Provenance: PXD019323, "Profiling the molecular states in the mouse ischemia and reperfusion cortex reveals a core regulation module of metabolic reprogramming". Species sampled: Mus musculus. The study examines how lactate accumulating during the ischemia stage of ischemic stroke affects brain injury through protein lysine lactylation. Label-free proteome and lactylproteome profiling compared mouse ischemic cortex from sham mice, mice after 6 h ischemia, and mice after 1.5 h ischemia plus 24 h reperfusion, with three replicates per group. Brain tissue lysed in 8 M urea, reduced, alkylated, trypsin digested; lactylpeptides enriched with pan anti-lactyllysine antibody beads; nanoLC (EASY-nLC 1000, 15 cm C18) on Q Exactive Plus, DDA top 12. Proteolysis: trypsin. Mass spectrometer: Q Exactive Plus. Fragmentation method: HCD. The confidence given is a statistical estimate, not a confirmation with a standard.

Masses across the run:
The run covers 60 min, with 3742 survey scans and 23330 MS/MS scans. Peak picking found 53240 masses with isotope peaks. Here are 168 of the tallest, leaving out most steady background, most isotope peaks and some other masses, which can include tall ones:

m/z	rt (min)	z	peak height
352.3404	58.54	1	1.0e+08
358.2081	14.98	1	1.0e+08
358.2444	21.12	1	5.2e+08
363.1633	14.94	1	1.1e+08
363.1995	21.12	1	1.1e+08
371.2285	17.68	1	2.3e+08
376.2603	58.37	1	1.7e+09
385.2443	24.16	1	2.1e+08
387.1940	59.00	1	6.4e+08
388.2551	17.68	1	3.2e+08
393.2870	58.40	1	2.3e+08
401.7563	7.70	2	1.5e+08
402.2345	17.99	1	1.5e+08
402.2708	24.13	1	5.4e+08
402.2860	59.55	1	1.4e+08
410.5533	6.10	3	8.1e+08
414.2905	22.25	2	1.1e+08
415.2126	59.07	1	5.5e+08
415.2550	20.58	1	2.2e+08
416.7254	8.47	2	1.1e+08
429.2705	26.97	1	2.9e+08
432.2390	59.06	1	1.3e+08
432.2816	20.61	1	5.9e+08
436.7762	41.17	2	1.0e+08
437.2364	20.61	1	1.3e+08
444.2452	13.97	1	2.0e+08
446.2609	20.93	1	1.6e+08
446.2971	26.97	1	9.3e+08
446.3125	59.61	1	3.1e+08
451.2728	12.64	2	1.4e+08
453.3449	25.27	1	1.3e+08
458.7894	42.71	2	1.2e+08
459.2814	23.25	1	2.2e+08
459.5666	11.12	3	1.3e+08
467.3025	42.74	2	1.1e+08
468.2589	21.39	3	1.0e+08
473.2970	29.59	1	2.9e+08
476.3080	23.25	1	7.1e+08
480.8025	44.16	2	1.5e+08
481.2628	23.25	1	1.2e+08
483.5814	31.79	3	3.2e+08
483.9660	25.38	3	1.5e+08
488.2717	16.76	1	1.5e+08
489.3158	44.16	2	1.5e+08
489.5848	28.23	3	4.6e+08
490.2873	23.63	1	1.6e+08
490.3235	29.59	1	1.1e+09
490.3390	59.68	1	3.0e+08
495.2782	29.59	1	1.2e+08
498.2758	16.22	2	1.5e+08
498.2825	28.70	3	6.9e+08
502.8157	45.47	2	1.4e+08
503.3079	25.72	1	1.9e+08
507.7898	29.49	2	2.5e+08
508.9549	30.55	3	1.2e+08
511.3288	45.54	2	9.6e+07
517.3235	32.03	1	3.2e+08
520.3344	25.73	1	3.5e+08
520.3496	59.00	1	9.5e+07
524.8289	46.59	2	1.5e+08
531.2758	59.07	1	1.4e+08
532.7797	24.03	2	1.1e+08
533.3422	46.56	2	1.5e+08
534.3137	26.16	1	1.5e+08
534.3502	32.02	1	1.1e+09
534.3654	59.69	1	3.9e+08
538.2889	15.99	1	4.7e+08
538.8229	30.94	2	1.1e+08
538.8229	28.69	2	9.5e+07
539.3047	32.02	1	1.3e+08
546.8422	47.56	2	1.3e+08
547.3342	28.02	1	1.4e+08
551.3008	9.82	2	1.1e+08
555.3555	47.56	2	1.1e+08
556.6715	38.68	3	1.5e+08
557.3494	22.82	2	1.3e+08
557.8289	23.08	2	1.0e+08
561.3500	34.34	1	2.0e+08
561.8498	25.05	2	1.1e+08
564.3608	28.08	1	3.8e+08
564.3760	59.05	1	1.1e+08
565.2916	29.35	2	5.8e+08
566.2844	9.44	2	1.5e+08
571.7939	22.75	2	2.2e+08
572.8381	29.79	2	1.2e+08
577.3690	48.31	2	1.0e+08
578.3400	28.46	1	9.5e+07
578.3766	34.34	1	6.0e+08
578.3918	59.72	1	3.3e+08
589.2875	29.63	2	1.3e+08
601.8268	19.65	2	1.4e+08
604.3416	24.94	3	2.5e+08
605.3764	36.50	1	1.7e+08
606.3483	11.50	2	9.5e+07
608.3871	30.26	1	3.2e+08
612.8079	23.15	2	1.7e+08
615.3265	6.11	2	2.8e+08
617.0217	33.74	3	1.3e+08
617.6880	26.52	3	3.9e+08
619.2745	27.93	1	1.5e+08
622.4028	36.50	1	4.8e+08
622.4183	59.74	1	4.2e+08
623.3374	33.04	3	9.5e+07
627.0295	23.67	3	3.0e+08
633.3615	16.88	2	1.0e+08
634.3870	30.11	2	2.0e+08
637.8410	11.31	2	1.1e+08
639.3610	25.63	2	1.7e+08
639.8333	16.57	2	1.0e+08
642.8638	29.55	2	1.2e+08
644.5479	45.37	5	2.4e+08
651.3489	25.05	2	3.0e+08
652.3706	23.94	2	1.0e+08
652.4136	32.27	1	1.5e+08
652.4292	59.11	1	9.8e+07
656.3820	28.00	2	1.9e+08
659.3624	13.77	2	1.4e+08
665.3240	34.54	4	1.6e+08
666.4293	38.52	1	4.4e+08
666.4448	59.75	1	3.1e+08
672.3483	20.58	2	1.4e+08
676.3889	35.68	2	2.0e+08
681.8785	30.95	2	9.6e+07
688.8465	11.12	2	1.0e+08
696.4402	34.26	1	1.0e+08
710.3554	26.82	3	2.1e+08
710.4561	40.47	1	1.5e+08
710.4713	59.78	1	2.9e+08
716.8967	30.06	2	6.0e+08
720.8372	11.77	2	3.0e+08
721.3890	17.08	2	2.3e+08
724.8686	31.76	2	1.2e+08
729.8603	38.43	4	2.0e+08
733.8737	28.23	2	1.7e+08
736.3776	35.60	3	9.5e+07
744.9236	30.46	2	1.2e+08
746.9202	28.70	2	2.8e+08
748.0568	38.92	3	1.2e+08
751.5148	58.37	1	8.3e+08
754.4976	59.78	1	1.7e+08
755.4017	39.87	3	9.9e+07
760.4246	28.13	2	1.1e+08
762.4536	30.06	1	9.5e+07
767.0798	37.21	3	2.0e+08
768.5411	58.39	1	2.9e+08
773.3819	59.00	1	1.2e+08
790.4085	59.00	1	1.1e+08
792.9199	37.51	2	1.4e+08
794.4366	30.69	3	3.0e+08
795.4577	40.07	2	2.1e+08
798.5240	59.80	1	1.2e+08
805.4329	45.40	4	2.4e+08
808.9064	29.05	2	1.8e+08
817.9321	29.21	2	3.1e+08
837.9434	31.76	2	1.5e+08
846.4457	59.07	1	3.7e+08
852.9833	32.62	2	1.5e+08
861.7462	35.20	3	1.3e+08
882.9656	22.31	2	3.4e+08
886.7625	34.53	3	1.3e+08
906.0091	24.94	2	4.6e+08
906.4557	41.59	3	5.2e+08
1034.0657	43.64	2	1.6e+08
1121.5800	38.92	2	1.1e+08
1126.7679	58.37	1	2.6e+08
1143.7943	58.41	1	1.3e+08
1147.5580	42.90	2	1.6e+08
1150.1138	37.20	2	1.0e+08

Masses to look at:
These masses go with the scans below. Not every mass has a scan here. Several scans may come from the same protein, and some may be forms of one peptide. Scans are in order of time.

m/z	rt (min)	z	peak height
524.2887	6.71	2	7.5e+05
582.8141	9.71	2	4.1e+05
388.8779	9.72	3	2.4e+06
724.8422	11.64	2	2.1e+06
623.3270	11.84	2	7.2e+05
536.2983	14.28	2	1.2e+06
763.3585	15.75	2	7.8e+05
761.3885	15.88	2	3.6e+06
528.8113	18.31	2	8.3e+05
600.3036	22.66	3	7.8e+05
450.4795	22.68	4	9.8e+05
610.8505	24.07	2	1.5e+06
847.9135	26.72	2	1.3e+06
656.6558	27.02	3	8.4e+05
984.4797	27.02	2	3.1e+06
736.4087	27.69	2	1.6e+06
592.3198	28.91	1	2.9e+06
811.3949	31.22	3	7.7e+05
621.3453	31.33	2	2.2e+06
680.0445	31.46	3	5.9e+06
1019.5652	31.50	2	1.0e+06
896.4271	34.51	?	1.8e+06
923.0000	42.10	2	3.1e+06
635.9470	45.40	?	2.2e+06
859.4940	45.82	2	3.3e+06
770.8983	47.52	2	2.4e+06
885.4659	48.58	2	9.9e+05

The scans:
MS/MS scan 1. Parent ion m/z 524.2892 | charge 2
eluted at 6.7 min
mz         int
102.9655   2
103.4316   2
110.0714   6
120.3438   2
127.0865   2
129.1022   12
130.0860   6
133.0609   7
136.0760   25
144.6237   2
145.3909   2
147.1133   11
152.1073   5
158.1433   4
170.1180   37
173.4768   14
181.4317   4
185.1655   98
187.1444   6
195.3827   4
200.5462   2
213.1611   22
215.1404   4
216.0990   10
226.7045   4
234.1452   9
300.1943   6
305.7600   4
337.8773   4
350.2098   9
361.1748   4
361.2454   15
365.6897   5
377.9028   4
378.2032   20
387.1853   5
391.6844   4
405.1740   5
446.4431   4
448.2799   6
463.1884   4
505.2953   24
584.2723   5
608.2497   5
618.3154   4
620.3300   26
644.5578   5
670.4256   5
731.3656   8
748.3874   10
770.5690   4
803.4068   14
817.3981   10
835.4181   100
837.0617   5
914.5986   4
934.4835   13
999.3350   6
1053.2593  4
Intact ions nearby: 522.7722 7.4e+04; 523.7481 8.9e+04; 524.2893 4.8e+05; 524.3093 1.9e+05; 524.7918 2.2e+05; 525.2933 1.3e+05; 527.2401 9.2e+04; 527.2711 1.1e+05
Matched peaks: [(147.1133, "y1"), (234.1452, "y2"), (448.2799, "y3"), (505.2953, "y4"), (620.3300, "y5"), (748.3874, "y6"), (835.4181, "y7"), (934.4835, "y8"), (213.1611, "b2"), (300.1943, "b3"), (129.1022, "y1-18"), (130.0860, "y1-17"), (731.3656, "y6-17"), (365.6897, "y6-18(2+)"), (817.3981, "y7-18"), (185.1655, "a2"), (216.0990, "int SQ")]
Best hit: LVSQDGK[+86.0368]SK (probable, 90%)
Source protein: Nucleolin (Ncl, P09405)

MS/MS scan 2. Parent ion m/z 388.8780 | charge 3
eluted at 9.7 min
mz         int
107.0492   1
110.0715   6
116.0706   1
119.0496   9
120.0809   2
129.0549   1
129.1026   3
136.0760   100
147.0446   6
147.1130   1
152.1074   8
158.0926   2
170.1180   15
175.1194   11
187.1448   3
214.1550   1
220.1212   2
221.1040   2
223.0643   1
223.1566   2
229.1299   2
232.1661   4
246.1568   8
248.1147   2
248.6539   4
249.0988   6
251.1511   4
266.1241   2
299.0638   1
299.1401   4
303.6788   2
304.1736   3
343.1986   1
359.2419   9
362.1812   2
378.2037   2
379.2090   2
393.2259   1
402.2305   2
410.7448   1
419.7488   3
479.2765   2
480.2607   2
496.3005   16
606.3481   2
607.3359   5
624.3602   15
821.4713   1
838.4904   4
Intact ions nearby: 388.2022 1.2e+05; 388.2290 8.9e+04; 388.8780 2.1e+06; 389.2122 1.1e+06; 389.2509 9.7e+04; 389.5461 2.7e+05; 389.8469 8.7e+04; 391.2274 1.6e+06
Matched peaks: [(175.1194, "y1"), (246.1568, "y2"), (359.2419, "y3"), (496.3005, "y4"), (248.6539, "y4(2+)"), (624.3602, "y5"), (838.4904, "y6"), (419.7488, "y6(2+)"), (158.0926, "y1-17"), (229.1299, "y2-17"), (479.2765, "y4-17"), (607.3359, "y5-17"), (304.1736, "y5-17(2+)"), (821.4713, "y6-17"), (299.1401, "a2"), (223.1566, "int HL-28"), (251.1511, "int HL"), (266.1241, "int QH"), (343.1986, "int K[+86.0368]Q"), (378.2037, "int YK[+86.0368]"), (379.2090, "int QHL"), (480.2607, "int K[+86.0368]QH"), (110.0715, "imm H"), (136.0760, "imm Y")]
Best hit: YYK[+86.0368]QHLAR (probable, 90%)
Source protein: Cullin-3 (Cul3, Q9JLV5)

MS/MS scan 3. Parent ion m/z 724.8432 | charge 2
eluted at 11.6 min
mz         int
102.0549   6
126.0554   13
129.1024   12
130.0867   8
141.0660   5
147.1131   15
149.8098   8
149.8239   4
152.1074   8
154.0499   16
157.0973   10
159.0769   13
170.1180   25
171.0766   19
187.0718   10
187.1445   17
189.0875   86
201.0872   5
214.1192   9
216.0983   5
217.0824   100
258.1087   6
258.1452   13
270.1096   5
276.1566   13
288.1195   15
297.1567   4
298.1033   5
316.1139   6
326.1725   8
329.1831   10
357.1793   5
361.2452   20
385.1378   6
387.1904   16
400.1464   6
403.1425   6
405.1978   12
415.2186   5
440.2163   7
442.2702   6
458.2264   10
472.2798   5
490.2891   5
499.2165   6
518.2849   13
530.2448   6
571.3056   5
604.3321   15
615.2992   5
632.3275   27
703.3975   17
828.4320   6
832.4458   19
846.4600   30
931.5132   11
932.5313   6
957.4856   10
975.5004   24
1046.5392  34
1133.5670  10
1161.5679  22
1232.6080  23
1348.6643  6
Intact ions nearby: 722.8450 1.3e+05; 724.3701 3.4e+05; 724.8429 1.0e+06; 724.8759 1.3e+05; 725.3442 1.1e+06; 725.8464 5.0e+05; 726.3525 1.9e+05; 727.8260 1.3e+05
Matched peaks: [(147.1131, "y1"), (276.1566, "y2"), (405.1978, "y3"), (518.2849, "y4"), (632.3275, "y5"), (846.4600, "y6"), (975.5004, "y7"), (1046.5392, "y8"), (1161.5679, "y9"), (1232.6080, "y10"), (217.0824, "b2"), (288.1195, "b3"), (403.1425, "b4"), (129.1024, "y1-18"), (130.0867, "y1-17"), (258.1452, "y2-18"), (387.1904, "y3-18"), (615.2992, "y5-17"), (415.2186, "y6-17(2+)"), (957.4856, "y7-18"), (270.1096, "b3-18"), (385.1378, "b4-18"), (189.0875, "a2"), (159.0769, "int AD-28"), (187.0718, "int AD"), (201.0872, "int EA"), (258.1087, "int ADA"), (298.1033, "int EAD-18"), (316.1139, "int EAD"), (329.1831, "int K[+86.0368]N"), (357.1793, "int NLE"), (440.2163, "int EK[+86.0368]N-18"), (442.2702, "int K[+86.0368]NL"), (458.2264, "int EK[+86.0368]N"), (530.2448, "int DAEK[+86.0368]"), (102.0549, "imm E")]
Best hit: SEADAEK[+86.0368]NLEEK (probable, 90%)
Source protein: Nucleolin (Ncl, P09405)

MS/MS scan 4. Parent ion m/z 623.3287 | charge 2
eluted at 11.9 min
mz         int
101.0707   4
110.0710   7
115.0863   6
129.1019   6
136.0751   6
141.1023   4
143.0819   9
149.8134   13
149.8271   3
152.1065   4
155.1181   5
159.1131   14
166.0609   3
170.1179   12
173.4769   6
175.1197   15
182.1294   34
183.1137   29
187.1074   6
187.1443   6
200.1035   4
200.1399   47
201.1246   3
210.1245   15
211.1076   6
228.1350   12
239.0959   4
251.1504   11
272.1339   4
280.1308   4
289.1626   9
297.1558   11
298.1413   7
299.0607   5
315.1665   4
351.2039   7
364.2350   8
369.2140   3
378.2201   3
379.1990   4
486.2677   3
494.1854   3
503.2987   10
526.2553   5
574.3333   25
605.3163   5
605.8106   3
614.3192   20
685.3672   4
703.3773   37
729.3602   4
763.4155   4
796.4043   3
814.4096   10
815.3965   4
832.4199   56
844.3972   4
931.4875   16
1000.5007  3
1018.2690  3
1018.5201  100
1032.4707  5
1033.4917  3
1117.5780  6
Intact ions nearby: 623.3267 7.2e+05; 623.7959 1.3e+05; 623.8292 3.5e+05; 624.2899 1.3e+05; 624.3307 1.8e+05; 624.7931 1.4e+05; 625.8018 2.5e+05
Matched peaks: [(175.1197, "y1"), (289.1626, "y2"), (503.2987, "y3"), (574.3333, "y4"), (703.3773, "y5"), (832.4199, "y6"), (931.4875, "y7"), (1018.5201, "y8"), (228.1350, "b2"), (315.1665, "b3"), (272.1339, "y2-17"), (486.2677, "y3-17"), (685.3672, "y5-18"), (814.4096, "y6-18"), (815.3965, "y6-17"), (1000.5007, "y8-18"), (210.1245, "b2-18"), (211.1076, "b2-17"), (297.1558, "b3-18"), (298.1413, "b3-17"), (526.2553, "b5-17"), (101.0707, "a1"), (200.1399, "a2"), (614.3192, "p-18(2+)"), (159.1131, "int VS-28"), (187.1074, "int VS")]
Best hit: QVSVEEAK[+86.0368]NR (probable, 90%)
Source protein: Ras-related protein Ral-A (Rala, P63321)

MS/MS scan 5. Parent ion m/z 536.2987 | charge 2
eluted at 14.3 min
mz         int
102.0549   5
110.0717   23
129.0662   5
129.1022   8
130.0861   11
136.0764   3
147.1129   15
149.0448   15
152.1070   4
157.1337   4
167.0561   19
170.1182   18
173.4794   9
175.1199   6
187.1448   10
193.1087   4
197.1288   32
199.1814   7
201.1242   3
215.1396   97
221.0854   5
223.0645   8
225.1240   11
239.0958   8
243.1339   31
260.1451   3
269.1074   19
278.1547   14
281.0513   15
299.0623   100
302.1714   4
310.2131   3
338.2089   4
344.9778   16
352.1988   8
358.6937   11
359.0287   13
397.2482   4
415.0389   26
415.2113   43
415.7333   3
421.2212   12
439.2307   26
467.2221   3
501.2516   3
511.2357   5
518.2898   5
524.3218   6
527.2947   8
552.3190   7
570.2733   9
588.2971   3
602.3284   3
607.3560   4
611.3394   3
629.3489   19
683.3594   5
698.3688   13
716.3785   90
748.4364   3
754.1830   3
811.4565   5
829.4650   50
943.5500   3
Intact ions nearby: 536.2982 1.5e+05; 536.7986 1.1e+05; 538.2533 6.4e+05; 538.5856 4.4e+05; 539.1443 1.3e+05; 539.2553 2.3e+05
Matched peaks: [(147.1129, "y1"), (278.1547, "y2"), (415.2113, "y3"), (629.3489, "y4"), (716.3785, "y5"), (358.6937, "y5(2+)"), (829.4650, "y6"), (243.1339, "b2"), (129.1022, "y1-18"), (130.0861, "y1-17"), (260.1451, "y2-18"), (611.3394, "y4-18"), (698.3688, "y5-18"), (811.4565, "y6-18"), (225.1240, "b2-18"), (338.2089, "b3-18"), (102.0549, "a1"), (215.1396, "a2"), (527.2947, "p-18(2+)"), (201.1242, "int IS"), (269.1074, "int HM"), (302.1714, "int SK[+86.0368]"), (352.1988, "int K[+86.0368]H"), (421.2212, "int SK[+86.0368]H-18"), (439.2307, "int SK[+86.0368]H"), (552.3190, "int ISK[+86.0368]H"), (570.2733, "int SK[+86.0368]HM"), (110.0717, "imm H")]
Best hit: ELISK[+86.0368]HMK (probable, 90%)
Source protein: Cullin-3 (Cul3, Q9JLV5)

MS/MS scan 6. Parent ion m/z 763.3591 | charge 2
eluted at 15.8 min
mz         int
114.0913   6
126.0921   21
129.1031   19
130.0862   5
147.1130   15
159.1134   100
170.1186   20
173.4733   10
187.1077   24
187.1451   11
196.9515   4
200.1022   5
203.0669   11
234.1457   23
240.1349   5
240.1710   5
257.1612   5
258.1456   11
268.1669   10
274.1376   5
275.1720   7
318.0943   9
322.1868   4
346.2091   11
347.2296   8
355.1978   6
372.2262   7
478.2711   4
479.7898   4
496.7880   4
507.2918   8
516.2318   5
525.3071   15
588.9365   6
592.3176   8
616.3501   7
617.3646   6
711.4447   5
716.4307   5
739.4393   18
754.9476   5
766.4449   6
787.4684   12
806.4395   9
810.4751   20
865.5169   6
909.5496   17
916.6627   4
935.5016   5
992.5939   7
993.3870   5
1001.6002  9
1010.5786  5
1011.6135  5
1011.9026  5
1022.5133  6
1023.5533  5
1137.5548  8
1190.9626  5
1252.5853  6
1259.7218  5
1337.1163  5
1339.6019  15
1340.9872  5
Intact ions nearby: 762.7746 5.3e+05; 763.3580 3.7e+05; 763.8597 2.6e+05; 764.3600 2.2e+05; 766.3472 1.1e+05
Matched peaks: [(147.1130, "y1"), (234.1457, "y2"), (347.2296, "y3"), (478.2711, "y4"), (592.3176, "y5"), (806.4395, "y6"), (935.5016, "y7"), (1022.5133, "y8"), (1137.5548, "y9"), (1252.5853, "y10"), (1339.6019, "y11"), (187.1077, "b2"), (274.1376, "b3"), (129.1031, "y1-18"), (130.0862, "y1-17"), (159.1134, "a2"), (318.0943, "int SDD")]
Best hit: SVSDDSEK[+86.0368]NMISK (probable, 90%)
Source protein: Cullin-3 (Cul3, Q9JLV5)

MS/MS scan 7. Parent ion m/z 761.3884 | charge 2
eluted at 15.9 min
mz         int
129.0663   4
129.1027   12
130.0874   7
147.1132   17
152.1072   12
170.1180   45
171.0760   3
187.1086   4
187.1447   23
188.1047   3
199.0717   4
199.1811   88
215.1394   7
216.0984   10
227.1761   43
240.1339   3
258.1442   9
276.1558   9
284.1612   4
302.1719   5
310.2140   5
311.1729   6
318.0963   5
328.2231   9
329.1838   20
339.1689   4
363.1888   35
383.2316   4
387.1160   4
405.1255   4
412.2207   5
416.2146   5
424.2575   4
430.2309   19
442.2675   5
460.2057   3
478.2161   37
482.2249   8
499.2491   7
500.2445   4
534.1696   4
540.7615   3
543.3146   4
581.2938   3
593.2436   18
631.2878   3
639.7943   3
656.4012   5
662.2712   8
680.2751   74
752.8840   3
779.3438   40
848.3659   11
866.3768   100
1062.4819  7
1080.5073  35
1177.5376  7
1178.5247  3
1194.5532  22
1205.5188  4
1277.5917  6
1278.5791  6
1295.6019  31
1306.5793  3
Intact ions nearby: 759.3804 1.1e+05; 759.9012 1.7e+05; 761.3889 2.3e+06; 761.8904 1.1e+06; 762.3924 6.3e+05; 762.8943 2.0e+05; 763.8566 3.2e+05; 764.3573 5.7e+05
Matched peaks: [(147.1132, "y1"), (276.1558, "y2"), (363.1888, "y3"), (478.2161, "y4"), (593.2436, "y5"), (680.2751, "y6"), (779.3438, "y7"), (866.3768, "y8"), (1080.5073, "y9"), (540.7615, "y9(2+)"), (1194.5532, "y10"), (1295.6019, "y11"), (227.1761, "b2"), (328.2231, "b3"), (442.2675, "b4"), (656.4012, "b5"), (129.1027, "y1-18"), (130.0874, "y1-17"), (258.1442, "y2-18"), (460.2057, "y4-18"), (662.2712, "y6-18"), (848.3659, "y8-18"), (1277.5917, "y11-18"), (1278.5791, "y11-17"), (639.7943, "y11-17(2+)"), (310.2140, "b3-18"), (424.2575, "b4-18"), (199.1811, "a2"), (187.1086, "int SV"), (187.1447, "int LT-28"), (188.1047, "int TN-28"), (215.1394, "int LT"), (216.0984, "int TN"), (284.1612, "int K[+86.0368]S-18"), (302.1719, "int K[+86.0368]S"), (318.0963, "int SDD"), (329.1838, "int NK[+86.0368]"), (405.1255, "int SDDS"), (412.2207, "int TNK[+86.0368]-18"), (416.2146, "int NK[+86.0368]S"), (430.2309, "int TNK[+86.0368]"), (543.3146, "int LTNK[+86.0368]")]
Best hit: LLTNK[+86.0368]SVSDDSEK (probable, 90%)
Source protein: Cullin-3 (Cul3, Q9JLV5)

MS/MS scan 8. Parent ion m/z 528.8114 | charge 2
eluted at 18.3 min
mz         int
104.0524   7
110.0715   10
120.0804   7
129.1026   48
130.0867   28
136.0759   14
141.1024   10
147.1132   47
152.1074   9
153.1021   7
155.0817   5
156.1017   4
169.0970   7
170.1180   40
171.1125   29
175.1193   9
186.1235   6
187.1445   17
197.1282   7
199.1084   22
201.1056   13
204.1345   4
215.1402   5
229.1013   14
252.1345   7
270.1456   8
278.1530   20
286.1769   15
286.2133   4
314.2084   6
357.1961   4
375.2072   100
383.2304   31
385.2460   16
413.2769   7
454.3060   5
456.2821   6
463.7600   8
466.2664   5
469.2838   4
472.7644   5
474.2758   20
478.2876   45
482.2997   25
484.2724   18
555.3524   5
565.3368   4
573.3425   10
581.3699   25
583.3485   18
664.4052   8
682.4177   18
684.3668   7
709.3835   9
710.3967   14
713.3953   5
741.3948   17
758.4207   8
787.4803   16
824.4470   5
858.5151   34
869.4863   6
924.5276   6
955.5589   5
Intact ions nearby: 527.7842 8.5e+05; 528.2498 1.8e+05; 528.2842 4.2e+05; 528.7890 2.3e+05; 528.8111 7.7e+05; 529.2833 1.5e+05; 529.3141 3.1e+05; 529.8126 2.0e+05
Matched peaks: [(147.1132, "y1"), (278.1530, "y2"), (375.2072, "y3"), (474.2758, "y4"), (573.3425, "y5"), (787.4803, "y6"), (858.5151, "y7"), (955.5589, "y8"), (478.2876, "y8(2+)"), (199.1084, "b2"), (270.1456, "b3"), (484.2724, "b4"), (583.3485, "b5"), (682.4177, "b6"), (129.1026, "y1-18"), (130.0867, "y1-17"), (357.1961, "y3-18"), (252.1345, "b3-18"), (466.2664, "b4-18"), (565.3368, "b5-18"), (664.4052, "b6-18"), (171.1125, "a2"), (456.2821, "a4"), (555.3524, "a5"), (141.1024, "int PA-28"), (169.0970, "int PA"), (197.1282, "int VP"), (201.1056, "int PM-28"), (229.1013, "int PM"), (286.1769, "int AK[+86.0368]"), (286.2133, "int K[+86.0368]V-28"), (314.2084, "int K[+86.0368]V"), (383.2304, "int PAK[+86.0368]"), (385.2460, "int AK[+86.0368]V"), (413.2769, "int K[+86.0368]VV"), (482.2997, "int PAK[+86.0368]V"), (581.3699, "int PAK[+86.0368]VV"), (104.0524, "imm M")]
Best hit: TPAK[+86.0368]VVPMK (probable, 85%)
Source protein: Nucleolin (Ncl, P09405)

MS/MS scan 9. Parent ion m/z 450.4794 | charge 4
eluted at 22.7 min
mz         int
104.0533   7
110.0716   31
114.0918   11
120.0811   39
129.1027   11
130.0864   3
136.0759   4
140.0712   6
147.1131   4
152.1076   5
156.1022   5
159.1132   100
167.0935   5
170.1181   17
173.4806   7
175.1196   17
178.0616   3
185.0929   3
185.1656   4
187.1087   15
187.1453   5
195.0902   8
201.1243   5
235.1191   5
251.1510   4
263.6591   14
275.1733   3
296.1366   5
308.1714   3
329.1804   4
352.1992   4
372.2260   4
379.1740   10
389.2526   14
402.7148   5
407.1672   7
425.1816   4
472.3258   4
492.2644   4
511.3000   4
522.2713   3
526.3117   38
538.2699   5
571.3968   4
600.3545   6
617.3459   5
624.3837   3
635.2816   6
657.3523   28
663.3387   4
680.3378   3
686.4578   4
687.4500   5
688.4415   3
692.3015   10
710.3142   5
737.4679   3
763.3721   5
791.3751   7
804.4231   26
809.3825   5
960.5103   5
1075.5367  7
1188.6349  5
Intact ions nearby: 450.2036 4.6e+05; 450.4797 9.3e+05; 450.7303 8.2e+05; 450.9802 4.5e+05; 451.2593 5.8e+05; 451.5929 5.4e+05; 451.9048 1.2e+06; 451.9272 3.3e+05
Matched peaks: [(175.1196, "y1"), (389.2526, "y2"), (526.3117, "y3"), (263.6591, "y3(2+)"), (657.3523, "y4"), (329.1804, "y4(2+)"), (804.4231, "y5"), (402.7148, "y5(2+)"), (960.5103, "y7"), (1075.5367, "y8"), (538.2699, "y8(2+)"), (1188.6349, "y9"), (663.3387, "y10(2+)"), (187.1087, "b2"), (372.2260, "y2-17"), (159.1132, "a2"), (167.0935, "int GH-28"), (195.0902, "int GH"), (251.1510, "int HL"), (296.1366, "int TGH"), (308.1714, "int GHL"), (352.1992, "int HK[+86.0368]"), (425.1816, "int ETGH"), (104.0533, "imm M"), (110.0716, "imm H"), (120.0811, "imm F")]
Best hit: SVETGHLDGVFMHK[+86.0368]R (probable, 90%)
Source protein: Traf2 and NCK-interacting protein kinase (Tnik, P83510) (or a close relative)

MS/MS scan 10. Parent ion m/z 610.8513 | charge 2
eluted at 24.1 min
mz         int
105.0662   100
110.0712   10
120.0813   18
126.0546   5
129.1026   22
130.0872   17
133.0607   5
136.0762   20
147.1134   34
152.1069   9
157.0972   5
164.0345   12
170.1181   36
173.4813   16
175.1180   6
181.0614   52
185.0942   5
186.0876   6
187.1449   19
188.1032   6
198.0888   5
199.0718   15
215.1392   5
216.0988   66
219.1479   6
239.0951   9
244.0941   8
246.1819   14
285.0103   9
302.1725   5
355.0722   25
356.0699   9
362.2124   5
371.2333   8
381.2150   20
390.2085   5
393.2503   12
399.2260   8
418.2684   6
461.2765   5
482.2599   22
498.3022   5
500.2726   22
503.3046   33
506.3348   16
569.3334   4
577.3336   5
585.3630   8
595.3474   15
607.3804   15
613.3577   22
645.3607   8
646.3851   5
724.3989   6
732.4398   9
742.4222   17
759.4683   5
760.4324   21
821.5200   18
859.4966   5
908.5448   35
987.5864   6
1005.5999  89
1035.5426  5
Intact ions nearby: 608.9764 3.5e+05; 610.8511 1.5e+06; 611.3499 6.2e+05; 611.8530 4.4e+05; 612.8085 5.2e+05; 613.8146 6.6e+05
Matched peaks: [(147.1134, "y1"), (246.1819, "y2"), (393.2503, "y3"), (506.3348, "y4"), (607.3804, "y5"), (821.5200, "y6"), (908.5448, "y7"), (1005.5999, "y8"), (503.3046, "y8(2+)"), (216.0988, "b2"), (129.1026, "y1-18"), (130.0872, "y1-17"), (987.5864, "y8-18"), (198.0888, "b2-18"), (199.0718, "b2-17"), (188.1032, "a2"), (381.2150, "int PSK[+86.0368]-18"), (399.2260, "int PSK[+86.0368]"), (461.2765, "int TLFV"), (500.2726, "int PSK[+86.0368]T"), (613.3577, "int PSK[+86.0368]TL"), (120.0813, "imm F")]
Best hit: SQPSK[+86.0368]TLFVK (probable, 90%)
Source protein: Nucleolin (Ncl, P09405)

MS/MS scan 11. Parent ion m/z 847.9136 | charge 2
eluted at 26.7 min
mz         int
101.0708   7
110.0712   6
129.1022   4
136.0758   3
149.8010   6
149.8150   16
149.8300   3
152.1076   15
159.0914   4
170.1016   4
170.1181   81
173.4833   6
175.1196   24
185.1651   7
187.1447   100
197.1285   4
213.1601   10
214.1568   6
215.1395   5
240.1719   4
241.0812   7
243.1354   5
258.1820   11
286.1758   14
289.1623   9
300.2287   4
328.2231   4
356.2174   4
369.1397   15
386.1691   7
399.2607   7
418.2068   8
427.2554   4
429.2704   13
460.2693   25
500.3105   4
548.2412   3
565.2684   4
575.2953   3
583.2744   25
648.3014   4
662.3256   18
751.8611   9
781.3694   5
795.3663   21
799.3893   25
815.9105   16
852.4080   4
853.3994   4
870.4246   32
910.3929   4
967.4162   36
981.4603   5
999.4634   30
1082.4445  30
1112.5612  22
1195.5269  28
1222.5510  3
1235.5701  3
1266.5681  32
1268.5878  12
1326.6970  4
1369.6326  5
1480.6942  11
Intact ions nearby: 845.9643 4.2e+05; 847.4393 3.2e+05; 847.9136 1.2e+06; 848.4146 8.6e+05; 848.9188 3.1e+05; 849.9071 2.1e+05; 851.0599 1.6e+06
Matched peaks: [(175.1196, "y1"), (289.1623, "y2"), (418.2068, "y3"), (648.3014, "y5"), (795.3663, "y6"), (910.3929, "y7"), (967.4162, "y8"), (1082.4445, "y9"), (1195.5269, "y10"), (1266.5681, "y11"), (1480.6942, "y12"), (215.1395, "b2"), (429.2704, "b3"), (500.3105, "b4"), (197.1285, "b2-18"), (751.8611, "b13-18(2+)"), (187.1447, "a2"), (258.1820, "int K[+86.0368]A-28"), (286.1758, "int K[+86.0368]A"), (300.2287, "int IK[+86.0368]-28"), (328.2231, "int IK[+86.0368]"), (399.2607, "int IK[+86.0368]A")]
Best hit: TIK[+86.0368]ALDGDFTEENR (probable, 90%)
Source protein: Talin-1 (Tln1, P26039)

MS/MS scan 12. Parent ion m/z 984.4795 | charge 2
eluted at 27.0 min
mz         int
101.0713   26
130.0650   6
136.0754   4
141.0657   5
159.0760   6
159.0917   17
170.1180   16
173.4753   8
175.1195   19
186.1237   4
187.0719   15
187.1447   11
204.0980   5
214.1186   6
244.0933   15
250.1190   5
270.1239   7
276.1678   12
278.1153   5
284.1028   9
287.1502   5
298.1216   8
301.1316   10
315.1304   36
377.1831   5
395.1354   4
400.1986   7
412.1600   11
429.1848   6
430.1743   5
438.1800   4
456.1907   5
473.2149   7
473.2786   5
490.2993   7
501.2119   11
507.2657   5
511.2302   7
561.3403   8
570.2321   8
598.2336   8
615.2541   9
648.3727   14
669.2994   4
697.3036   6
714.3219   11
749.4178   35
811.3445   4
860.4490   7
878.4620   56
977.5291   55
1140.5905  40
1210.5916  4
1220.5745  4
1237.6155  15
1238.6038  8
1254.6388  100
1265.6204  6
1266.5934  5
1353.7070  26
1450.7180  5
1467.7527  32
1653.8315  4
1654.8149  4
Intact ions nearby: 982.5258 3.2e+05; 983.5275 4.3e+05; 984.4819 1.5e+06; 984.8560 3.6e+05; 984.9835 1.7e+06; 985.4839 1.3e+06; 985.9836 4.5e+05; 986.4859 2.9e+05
Matched peaks: [(175.1195, "y1"), (276.1678, "y2"), (490.2993, "y3"), (561.3403, "y4"), (648.3727, "y5"), (749.4178, "y6"), (878.4620, "y7"), (977.5291, "y8"), (1140.5905, "y9"), (1254.6388, "y10"), (1353.7070, "y11"), (1467.7527, "y12"), (1653.8315, "y13"), (187.0719, "b2"), (315.1304, "b3"), (501.2119, "b4"), (615.2541, "b5"), (714.3219, "b6"), (473.2786, "y3-17"), (860.4490, "y7-18"), (1237.6155, "y10-17"), (1450.7180, "y12-17"), (598.2336, "b5-17"), (697.3036, "b6-17"), (811.3445, "b7-17"), (159.0760, "a2"), (473.2149, "a4"), (186.1237, "int NV-28"), (214.1186, "int NV"), (244.0933, "int DQ"), (250.1190, "int NY-28"), (278.1153, "int NY"), (301.1316, "int WN"), (377.1831, "int VNY"), (400.1986, "int WNV"), (430.1743, "int DQW"), (101.0713, "imm Q"), (136.0754, "imm Y"), (159.0917, "imm W")]
Best hit: ADQWNVNYVETSAK[+86.0368]TR (probable, 90%)
Source protein: Ras-related protein Ral-A (Rala, P63321)

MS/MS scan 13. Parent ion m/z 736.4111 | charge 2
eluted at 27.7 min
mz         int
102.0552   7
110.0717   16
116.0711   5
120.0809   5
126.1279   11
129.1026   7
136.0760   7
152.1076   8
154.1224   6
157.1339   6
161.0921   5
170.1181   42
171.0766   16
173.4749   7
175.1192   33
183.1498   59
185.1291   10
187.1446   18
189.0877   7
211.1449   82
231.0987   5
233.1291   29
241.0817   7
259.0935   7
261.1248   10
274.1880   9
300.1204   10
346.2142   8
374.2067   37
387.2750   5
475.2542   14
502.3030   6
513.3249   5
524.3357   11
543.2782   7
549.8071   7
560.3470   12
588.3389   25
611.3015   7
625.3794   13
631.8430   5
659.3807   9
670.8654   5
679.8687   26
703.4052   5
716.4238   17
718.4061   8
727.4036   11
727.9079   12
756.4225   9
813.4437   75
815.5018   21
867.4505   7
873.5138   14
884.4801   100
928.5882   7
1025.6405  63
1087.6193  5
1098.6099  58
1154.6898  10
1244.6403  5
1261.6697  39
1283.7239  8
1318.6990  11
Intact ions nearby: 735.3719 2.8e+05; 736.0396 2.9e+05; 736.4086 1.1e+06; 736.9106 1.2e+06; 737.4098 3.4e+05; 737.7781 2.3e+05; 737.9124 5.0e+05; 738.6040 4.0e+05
Matched peaks: [(175.1192, "y1"), (502.3030, "y4"), (716.4238, "y5"), (815.5018, "y6"), (928.5882, "y7"), (1025.6405, "y8"), (513.3249, "y8(2+)"), (1154.6898, "y9"), (1283.7239, "y10"), (189.0877, "b2"), (171.0766, "b2-18"), (300.1204, "b3-18"), (161.0921, "a2"), (727.4036, "p-18(2+)"), (102.0552, "imm E"), (727.9079, "p-18(2+) M+1")]
Best hit: STEEPIVK[+86.0368]VVER (probable, 85%)
Source protein: Cullin-3 (Cul3, Q9JLV5)

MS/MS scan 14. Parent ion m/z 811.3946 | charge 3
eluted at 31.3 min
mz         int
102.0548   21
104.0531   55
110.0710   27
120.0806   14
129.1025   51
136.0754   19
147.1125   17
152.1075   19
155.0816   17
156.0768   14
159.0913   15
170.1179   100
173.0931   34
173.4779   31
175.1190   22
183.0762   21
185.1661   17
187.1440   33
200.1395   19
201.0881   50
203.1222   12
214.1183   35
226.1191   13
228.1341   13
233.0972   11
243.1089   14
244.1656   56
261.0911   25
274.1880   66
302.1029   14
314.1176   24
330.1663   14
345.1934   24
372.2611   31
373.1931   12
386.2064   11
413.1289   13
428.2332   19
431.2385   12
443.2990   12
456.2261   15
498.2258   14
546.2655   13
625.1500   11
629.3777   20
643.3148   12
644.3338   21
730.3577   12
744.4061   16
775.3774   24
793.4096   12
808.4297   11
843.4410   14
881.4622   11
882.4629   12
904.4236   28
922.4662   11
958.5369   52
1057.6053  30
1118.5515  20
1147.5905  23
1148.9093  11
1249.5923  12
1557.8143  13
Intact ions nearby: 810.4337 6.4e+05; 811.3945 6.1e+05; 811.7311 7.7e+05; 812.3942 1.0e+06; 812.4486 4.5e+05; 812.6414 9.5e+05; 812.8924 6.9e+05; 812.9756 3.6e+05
Matched peaks: [(147.1125, "y1"), (244.1656, "y2"), (372.2611, "y3"), (443.2990, "y4"), (629.3777, "y5"), (744.4061, "y6"), (958.5369, "y8"), (1057.6053, "y9"), (201.0881, "b2"), (129.1025, "y1-18"), (183.0762, "b2-18"), (314.1176, "b3-18"), (102.0548, "a1"), (173.0931, "a2"), (330.1663, "int TLD"), (386.2064, "int GNK[+86.0368]"), (104.0531, "imm M"), (159.0913, "imm W")]
Best hit: EAMEDGEIDGNK[+86.0368]VTLDWAKPK (probable, 85%)
Source protein: Nucleolin (Ncl, P09405)

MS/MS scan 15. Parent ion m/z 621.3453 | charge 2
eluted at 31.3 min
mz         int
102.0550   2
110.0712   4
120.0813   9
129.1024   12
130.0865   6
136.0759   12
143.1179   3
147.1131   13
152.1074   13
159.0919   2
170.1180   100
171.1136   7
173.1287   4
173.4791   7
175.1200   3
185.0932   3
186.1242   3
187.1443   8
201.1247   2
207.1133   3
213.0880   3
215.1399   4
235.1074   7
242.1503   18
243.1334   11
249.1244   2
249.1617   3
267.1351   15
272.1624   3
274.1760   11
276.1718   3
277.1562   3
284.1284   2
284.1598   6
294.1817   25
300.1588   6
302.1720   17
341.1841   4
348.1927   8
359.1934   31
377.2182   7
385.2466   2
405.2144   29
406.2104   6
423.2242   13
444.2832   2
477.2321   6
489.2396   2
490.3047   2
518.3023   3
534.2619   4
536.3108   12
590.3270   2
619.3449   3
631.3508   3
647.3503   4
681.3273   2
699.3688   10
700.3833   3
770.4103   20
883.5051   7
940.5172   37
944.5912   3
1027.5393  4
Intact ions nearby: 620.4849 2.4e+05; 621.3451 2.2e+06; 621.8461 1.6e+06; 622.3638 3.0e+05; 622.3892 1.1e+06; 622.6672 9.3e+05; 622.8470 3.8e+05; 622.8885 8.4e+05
Matched peaks: [(147.1131, "y1"), (294.1817, "y2"), (423.2242, "y3"), (536.3108, "y4"), (699.3688, "y5"), (770.4103, "y6"), (940.5172, "y8"), (302.1720, "b2"), (359.1934, "b3"), (272.1624, "b5(2+)"), (129.1024, "y1-18"), (130.0865, "y1-17"), (276.1718, "y2-18"), (277.1562, "y2-17"), (405.2144, "y3-18"), (518.3023, "y4-18"), (284.1598, "b2-18"), (341.1841, "b3-18"), (274.1760, "a2"), (143.1179, "int GI-28"), (171.1136, "int GI"), (207.1133, "int AY-28"), (215.1399, "int IE-28"), (235.1074, "int AY"), (242.1503, "int GIA"), (243.1334, "int IE"), (348.1927, "int IAY"), (385.2466, "int K[+86.0368]GI"), (477.2321, "int AYIE"), (102.0550, "imm E"), (120.0813, "imm F"), (136.0759, "imm Y")]
Best hit: SK[+86.0368]GIAYIEFK (probable, 90%)
Source protein: Nucleolin (Ncl, P09405)

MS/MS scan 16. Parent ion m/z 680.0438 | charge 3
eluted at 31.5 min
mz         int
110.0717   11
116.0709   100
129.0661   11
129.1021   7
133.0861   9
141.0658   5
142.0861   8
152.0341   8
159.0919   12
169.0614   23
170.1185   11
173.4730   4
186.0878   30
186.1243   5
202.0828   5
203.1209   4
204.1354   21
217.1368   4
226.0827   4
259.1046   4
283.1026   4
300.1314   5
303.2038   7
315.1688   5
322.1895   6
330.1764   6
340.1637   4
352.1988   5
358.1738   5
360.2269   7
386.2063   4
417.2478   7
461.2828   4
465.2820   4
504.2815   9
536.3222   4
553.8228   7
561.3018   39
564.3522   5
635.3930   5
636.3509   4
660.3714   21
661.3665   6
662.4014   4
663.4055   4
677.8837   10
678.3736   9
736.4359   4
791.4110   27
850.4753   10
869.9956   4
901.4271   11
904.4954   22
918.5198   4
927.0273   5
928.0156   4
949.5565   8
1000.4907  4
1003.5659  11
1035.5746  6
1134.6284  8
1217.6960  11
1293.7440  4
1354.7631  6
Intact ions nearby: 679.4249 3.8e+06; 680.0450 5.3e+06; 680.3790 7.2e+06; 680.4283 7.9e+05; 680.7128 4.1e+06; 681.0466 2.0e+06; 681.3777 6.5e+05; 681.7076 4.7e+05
Matched peaks: [(204.1354, "y2"), (303.2038, "y3"), (360.2269, "y4"), (417.2478, "y5"), (504.2815, "y6"), (561.3018, "y7"), (660.3714, "y8"), (791.4110, "y9"), (904.4954, "y10"), (1003.5659, "y11"), (1217.6960, "y12"), (1354.7631, "y13"), (677.8837, "y13(2+)"), (869.9956, "y17(2+)"), (927.0273, "y18(2+)"), (186.0878, "b2"), (300.1314, "b3"), (1035.5746, "b9"), (1134.6284, "b10"), (129.1021, "y1-18"), (186.1243, "y2-18"), (918.5198, "y18-17(2+)"), (169.0614, "b2-17"), (283.1026, "b3-17"), (202.0828, "int NS"), (259.1046, "int GSGG"), (315.1688, "int NSL"), (322.1895, "int ALH"), (352.1988, "int HK[+86.0368]"), (386.2063, "int NSLA"), (465.2820, "int LHK[+86.0368]"), (536.3222, "int ALHK[+86.0368]"), (564.3522, "int LHK[+86.0368]V"), (110.0717, "imm H")]
Best hit: GQNSLALHK[+86.0368]VIMVGSGGVGK (probable, 90%)
Source protein: Ras-related protein Ral-A (Rala, P63321)

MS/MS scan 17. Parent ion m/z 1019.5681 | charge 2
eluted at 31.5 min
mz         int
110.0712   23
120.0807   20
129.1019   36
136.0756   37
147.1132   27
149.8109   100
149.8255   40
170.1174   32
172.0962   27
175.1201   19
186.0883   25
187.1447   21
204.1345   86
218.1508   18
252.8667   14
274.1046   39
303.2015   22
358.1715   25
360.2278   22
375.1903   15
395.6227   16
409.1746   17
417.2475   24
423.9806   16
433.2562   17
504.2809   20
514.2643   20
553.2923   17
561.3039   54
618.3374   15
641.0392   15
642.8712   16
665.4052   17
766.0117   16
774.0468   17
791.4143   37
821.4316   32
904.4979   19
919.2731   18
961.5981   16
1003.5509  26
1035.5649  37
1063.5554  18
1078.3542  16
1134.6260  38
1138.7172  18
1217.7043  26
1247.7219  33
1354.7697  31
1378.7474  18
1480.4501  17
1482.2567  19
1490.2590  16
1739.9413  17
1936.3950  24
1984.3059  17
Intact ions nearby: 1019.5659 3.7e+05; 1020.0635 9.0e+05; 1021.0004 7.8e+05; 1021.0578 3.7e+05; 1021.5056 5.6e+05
Same neutral mass as scan 16, in a different charge state and at about the same time. Recurring here: that scan's y5, y6, y7, y9, y10, y11, y12 and y13.
Matched peaks: [(147.1132, "y1"), (204.1345, "y2"), (303.2015, "y3"), (360.2278, "y4"), (417.2475, "y5"), (504.2809, "y6"), (561.3039, "y7"), (791.4143, "y9"), (904.4979, "y10"), (1003.5509, "y11"), (1217.7043, "y12"), (1354.7697, "y13"), (186.0883, "b2"), (821.4316, "b8"), (1035.5649, "b9"), (1134.6260, "b10"), (1247.7219, "b11"), (1378.7474, "b12"), (129.1019, "y1-18"), (110.0712, "imm H")]
Best hit: GQNSLALHK[+86.0368]VIMVGSGGVGK (probable, 90%)
Source protein: Ras-related protein Ral-A (Rala, P63321)

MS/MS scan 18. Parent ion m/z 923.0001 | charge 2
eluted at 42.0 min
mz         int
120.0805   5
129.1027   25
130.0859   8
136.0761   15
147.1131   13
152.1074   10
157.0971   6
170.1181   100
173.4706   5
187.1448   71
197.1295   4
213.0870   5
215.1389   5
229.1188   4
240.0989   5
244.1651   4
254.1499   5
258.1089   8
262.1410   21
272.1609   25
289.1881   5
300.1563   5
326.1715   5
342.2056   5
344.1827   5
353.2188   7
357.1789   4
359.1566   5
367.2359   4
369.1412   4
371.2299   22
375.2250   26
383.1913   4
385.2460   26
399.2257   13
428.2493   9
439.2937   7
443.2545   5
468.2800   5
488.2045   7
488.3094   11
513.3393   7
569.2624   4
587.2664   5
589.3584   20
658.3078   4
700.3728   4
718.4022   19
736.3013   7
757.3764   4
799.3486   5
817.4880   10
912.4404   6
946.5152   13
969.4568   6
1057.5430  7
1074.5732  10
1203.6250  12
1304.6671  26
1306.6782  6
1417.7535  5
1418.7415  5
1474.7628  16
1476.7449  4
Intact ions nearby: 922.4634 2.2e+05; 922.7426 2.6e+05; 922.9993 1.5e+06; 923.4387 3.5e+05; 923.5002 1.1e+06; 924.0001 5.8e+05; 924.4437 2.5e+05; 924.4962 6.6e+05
Matched peaks: [(147.1131, "y1"), (262.1410, "y2"), (375.2250, "y3"), (488.3094, "y4"), (589.3584, "y5"), (718.4022, "y6"), (946.5152, "y8"), (1074.5732, "y9"), (1203.6250, "y10"), (1304.6671, "y11"), (1417.7535, "y12"), (1474.7628, "y13"), (157.0971, "b2"), (371.2299, "b3"), (428.2493, "b4"), (130.0859, "y1-17"), (1057.5430, "y9-17"), (700.3728, "y12-18(2+)"), (353.2188, "b3-18"), (129.1027, "a2"), (254.1499, "int GLT-18"), (272.1609, "int GLT"), (326.1715, "int LTE-18"), (342.2056, "int ILD"), (344.1827, "int LTE"), (357.1789, "int QEV"), (359.1566, "int TEQ"), (385.2460, "int K[+86.0368]GL"), (443.2545, "int VETI"), (488.2045, "int TEQE")]
Best hit: GVK[+86.0368]GLTEQEVETILDK (probable, 90%)
Source protein: Cullin-3 (Cul3, Q9JLV5)

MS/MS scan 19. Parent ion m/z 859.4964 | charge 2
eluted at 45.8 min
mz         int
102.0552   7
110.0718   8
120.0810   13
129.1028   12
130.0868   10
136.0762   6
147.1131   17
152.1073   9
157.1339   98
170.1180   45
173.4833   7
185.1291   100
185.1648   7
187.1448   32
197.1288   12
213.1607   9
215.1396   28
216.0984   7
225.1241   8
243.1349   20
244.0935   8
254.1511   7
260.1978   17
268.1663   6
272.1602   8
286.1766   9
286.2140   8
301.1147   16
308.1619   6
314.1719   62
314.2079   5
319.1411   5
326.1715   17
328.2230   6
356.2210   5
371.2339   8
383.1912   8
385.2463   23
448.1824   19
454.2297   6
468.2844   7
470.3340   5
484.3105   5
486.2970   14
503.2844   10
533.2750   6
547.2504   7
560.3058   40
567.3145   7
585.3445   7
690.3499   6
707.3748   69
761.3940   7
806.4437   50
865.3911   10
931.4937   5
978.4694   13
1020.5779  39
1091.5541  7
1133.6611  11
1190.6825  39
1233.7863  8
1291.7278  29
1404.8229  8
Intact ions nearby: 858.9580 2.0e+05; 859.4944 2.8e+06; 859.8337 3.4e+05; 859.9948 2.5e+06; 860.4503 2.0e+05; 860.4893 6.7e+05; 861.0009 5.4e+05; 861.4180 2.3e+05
Matched peaks: [(147.1131, "y1"), (260.1978, "y2"), (503.2844, "y4"), (560.3058, "y5"), (707.3748, "y6"), (806.4437, "y7"), (1020.5779, "y8"), (1133.6611, "y9"), (1190.6825, "y10"), (1291.7278, "y11"), (1404.8229, "y12"), (185.1291, "b2"), (314.1719, "b3"), (129.1028, "y1-18"), (130.0868, "y1-17"), (371.2339, "y3-18"), (690.3499, "y6-17"), (567.3145, "b6-18"), (157.1339, "a2"), (286.1766, "a3"), (187.1448, "int LT-28"), (197.1288, "int LT-18"), (215.1396, "int LT"), (216.0984, "int NE-28"), (225.1241, "int LE-18"), (243.1349, "int LE"), (244.0935, "int NE"), (254.1511, "int LTG-18"), (272.1602, "int LTG"), (286.2140, "int K[+86.0368]V-28"), (301.1147, "int GNE"), (314.2079, "int K[+86.0368]V"), (319.1411, "int FGN"), (328.2230, "int LK[+86.0368]"), (356.2210, "int LEL"), (385.2463, "int GLK[+86.0368]"), (448.1824, "int FGNE"), (486.2970, "int TGLK[+86.0368]"), (102.0552, "imm E"), (120.0810, "imm F")]
Best hit: ALELTGLK[+86.0368]VFGNEIK (probable, 90%)
Source protein: Nucleolin (Ncl, P09405)

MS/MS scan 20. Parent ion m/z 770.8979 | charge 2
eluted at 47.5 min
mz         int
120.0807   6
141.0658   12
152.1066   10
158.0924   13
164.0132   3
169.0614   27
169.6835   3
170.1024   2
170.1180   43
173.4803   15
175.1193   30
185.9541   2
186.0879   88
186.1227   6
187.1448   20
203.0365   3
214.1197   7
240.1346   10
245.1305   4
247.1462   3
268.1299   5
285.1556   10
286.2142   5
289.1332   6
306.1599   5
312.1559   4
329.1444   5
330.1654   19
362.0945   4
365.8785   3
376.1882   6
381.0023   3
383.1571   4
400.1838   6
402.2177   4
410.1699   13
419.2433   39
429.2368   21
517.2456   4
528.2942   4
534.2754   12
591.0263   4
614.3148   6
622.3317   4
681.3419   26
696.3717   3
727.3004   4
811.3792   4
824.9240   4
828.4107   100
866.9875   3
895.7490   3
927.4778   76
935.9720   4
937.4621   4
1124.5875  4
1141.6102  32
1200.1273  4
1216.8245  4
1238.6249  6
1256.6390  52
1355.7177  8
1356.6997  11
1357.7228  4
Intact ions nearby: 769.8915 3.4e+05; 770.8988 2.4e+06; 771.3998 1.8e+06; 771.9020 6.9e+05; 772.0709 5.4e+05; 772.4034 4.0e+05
Matched peaks: [(175.1193, "y1"), (306.1599, "y2"), (419.2433, "y3"), (534.2754, "y4"), (681.3419, "y5"), (828.4107, "y6"), (927.4778, "y7"), (1141.6102, "y8"), (1256.6390, "y9"), (1355.7177, "y10"), (186.0879, "b2"), (285.1556, "b3"), (400.1838, "b4"), (614.3148, "b5"), (289.1332, "y2-17"), (402.2177, "y3-17"), (517.2456, "y4-17"), (811.3792, "y6-17"), (1124.5875, "y8-17"), (1238.6249, "y9-18"), (169.0614, "b2-17"), (268.1299, "b3-17"), (383.1571, "b4-17"), (158.0924, "a2"), (186.1227, "int NV-28"), (214.1197, "int NV"), (245.1305, "int LM"), (247.1462, "int VF"), (329.1444, "int NVD"), (330.1654, "int DK[+86.0368]"), (376.1882, "int FDL"), (410.1699, "int FFD"), (429.2368, "int VDK[+86.0368]"), (120.0807, "imm F")]
Best hit: ANVDK[+86.0368]VFFDLMR (probable, 90%)
Source protein: Ras-related protein Ral-A (Rala, P63321) (or a close relative)

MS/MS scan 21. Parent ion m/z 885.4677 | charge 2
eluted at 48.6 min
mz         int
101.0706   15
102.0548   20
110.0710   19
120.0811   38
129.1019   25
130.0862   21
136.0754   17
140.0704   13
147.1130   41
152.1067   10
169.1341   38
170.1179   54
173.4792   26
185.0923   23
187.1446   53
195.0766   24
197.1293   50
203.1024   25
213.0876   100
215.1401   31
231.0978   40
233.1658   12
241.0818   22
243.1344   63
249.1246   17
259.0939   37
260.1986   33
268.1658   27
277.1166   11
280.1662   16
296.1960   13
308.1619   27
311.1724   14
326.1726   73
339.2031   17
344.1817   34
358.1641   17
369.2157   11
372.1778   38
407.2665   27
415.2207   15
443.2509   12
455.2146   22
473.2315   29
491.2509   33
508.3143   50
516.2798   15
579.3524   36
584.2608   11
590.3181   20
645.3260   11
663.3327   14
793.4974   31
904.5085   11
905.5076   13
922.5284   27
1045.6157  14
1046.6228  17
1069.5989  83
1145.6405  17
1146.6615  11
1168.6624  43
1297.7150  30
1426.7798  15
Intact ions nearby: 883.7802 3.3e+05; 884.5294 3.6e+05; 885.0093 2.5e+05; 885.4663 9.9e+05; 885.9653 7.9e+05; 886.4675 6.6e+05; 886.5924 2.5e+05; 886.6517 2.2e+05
Matched peaks: [(147.1130, "y1"), (260.1986, "y2"), (407.2665, "y3"), (508.3143, "y4"), (579.3524, "y5"), (793.4974, "y6"), (922.5284, "y7"), (1069.5989, "y8"), (1168.6624, "y9"), (1297.7150, "y10"), (231.0978, "b2"), (344.1817, "b3"), (473.2315, "b4"), (129.1019, "y1-18"), (130.0862, "y1-17"), (904.5085, "y7-18"), (905.5076, "y7-17"), (213.0876, "b2-18"), (326.1726, "b3-18"), (455.2146, "b4-18"), (584.2608, "b5-18"), (102.0548, "a1"), (203.1024, "a2"), (187.1446, "int TL-28"), (197.1293, "int TL-18"), (215.1401, "int TL"), (241.0818, "int EE-18"), (243.1344, "int LE"), (249.1246, "int TF"), (259.0939, "int EE"), (358.1641, "int EEV"), (372.1778, "int LEE"), (415.2207, "int EK[+86.0368]A"), (491.2509, "int FEK[+86.0368]"), (590.3181, "int VFEK[+86.0368]"), (120.0811, "imm F")]
Best hit: ETLEEVFEK[+86.0368]ATFIK (probable, 90%)
Source protein: Nucleolin (Ncl, P09405)

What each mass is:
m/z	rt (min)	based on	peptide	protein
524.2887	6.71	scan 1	LVSQDGK[+86.0368]SK	Ncl
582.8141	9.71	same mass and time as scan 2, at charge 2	YYK[+86.0368]QHLAR	Cul3
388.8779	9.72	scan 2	YYK[+86.0368]QHLAR	Cul3
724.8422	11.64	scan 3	SEADAEK[+86.0368]NLEEK	Ncl
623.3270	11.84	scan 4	QVSVEEAK[+86.0368]NR	Rala
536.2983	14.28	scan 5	ELISK[+86.0368]HMK	Cul3
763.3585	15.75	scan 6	SVSDDSEK[+86.0368]NMISK	Cul3
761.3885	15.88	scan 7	LLTNK[+86.0368]SVSDDSEK	Cul3
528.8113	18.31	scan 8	TPAK[+86.0368]VVPMK	Ncl
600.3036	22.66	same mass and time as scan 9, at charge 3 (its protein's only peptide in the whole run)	SVETGHLDGVFMHK[+86.0368]R	Tnik (or a close relative) (rests on one peptide)
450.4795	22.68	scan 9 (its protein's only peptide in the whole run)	SVETGHLDGVFMHK[+86.0368]R	Tnik (or a close relative) (rests on one peptide)
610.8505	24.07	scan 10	SQPSK[+86.0368]TLFVK	Ncl
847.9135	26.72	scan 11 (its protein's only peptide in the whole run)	TIK[+86.0368]ALDGDFTEENR	Tln1 (rests on one peptide)
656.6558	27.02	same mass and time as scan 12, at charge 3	ADQWNVNYVETSAK[+86.0368]TR	Rala
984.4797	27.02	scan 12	ADQWNVNYVETSAK[+86.0368]TR	Rala
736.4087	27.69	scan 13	STEEPIVK[+86.0368]VVER	Cul3
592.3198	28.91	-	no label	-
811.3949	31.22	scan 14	EAMEDGEIDGNK[+86.0368]VTLDWAKPK	Ncl
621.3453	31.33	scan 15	SK[+86.0368]GIAYIEFK	Ncl
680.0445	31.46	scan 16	GQNSLALHK[+86.0368]VIMVGSGGVGK	Rala
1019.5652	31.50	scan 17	GQNSLALHK[+86.0368]VIMVGSGGVGK	Rala
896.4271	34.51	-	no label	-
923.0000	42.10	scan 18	GVK[+86.0368]GLTEQEVETILDK	Cul3
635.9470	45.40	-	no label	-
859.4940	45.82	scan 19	ALELTGLK[+86.0368]VFGNEIK	Ncl
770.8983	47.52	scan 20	ANVDK[+86.0368]VFFDLMR	Rala (or a close relative)
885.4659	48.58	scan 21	ETLEEVFEK[+86.0368]ATFIK	Ncl

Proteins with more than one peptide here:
- Scans 1, 3, 8, 10, 14, 15, 19 and 21: 8 peptides of Nucleolin (Ncl, P09405). These scans cover residues 227-235, 365-379, 423-451, 501-514, 565-574 and 625-645 of its 707 residues.
- Scans 2, 5, 6, 7, 13 and 18: 6 peptides of Cullin-3 (Cul3, Q9JLV5). These scans cover residues 255-274, 399-414, 431-438 and 440-457 of its 768 residues.
- Scans 4, 12, 16, 17 and 20: 4 peptides of Ras-related protein Ral-A (Rala, P63321). These scans cover residues 8-27 and 136-173 of its 206 residues. 1 of the peptides could also come from a close relative.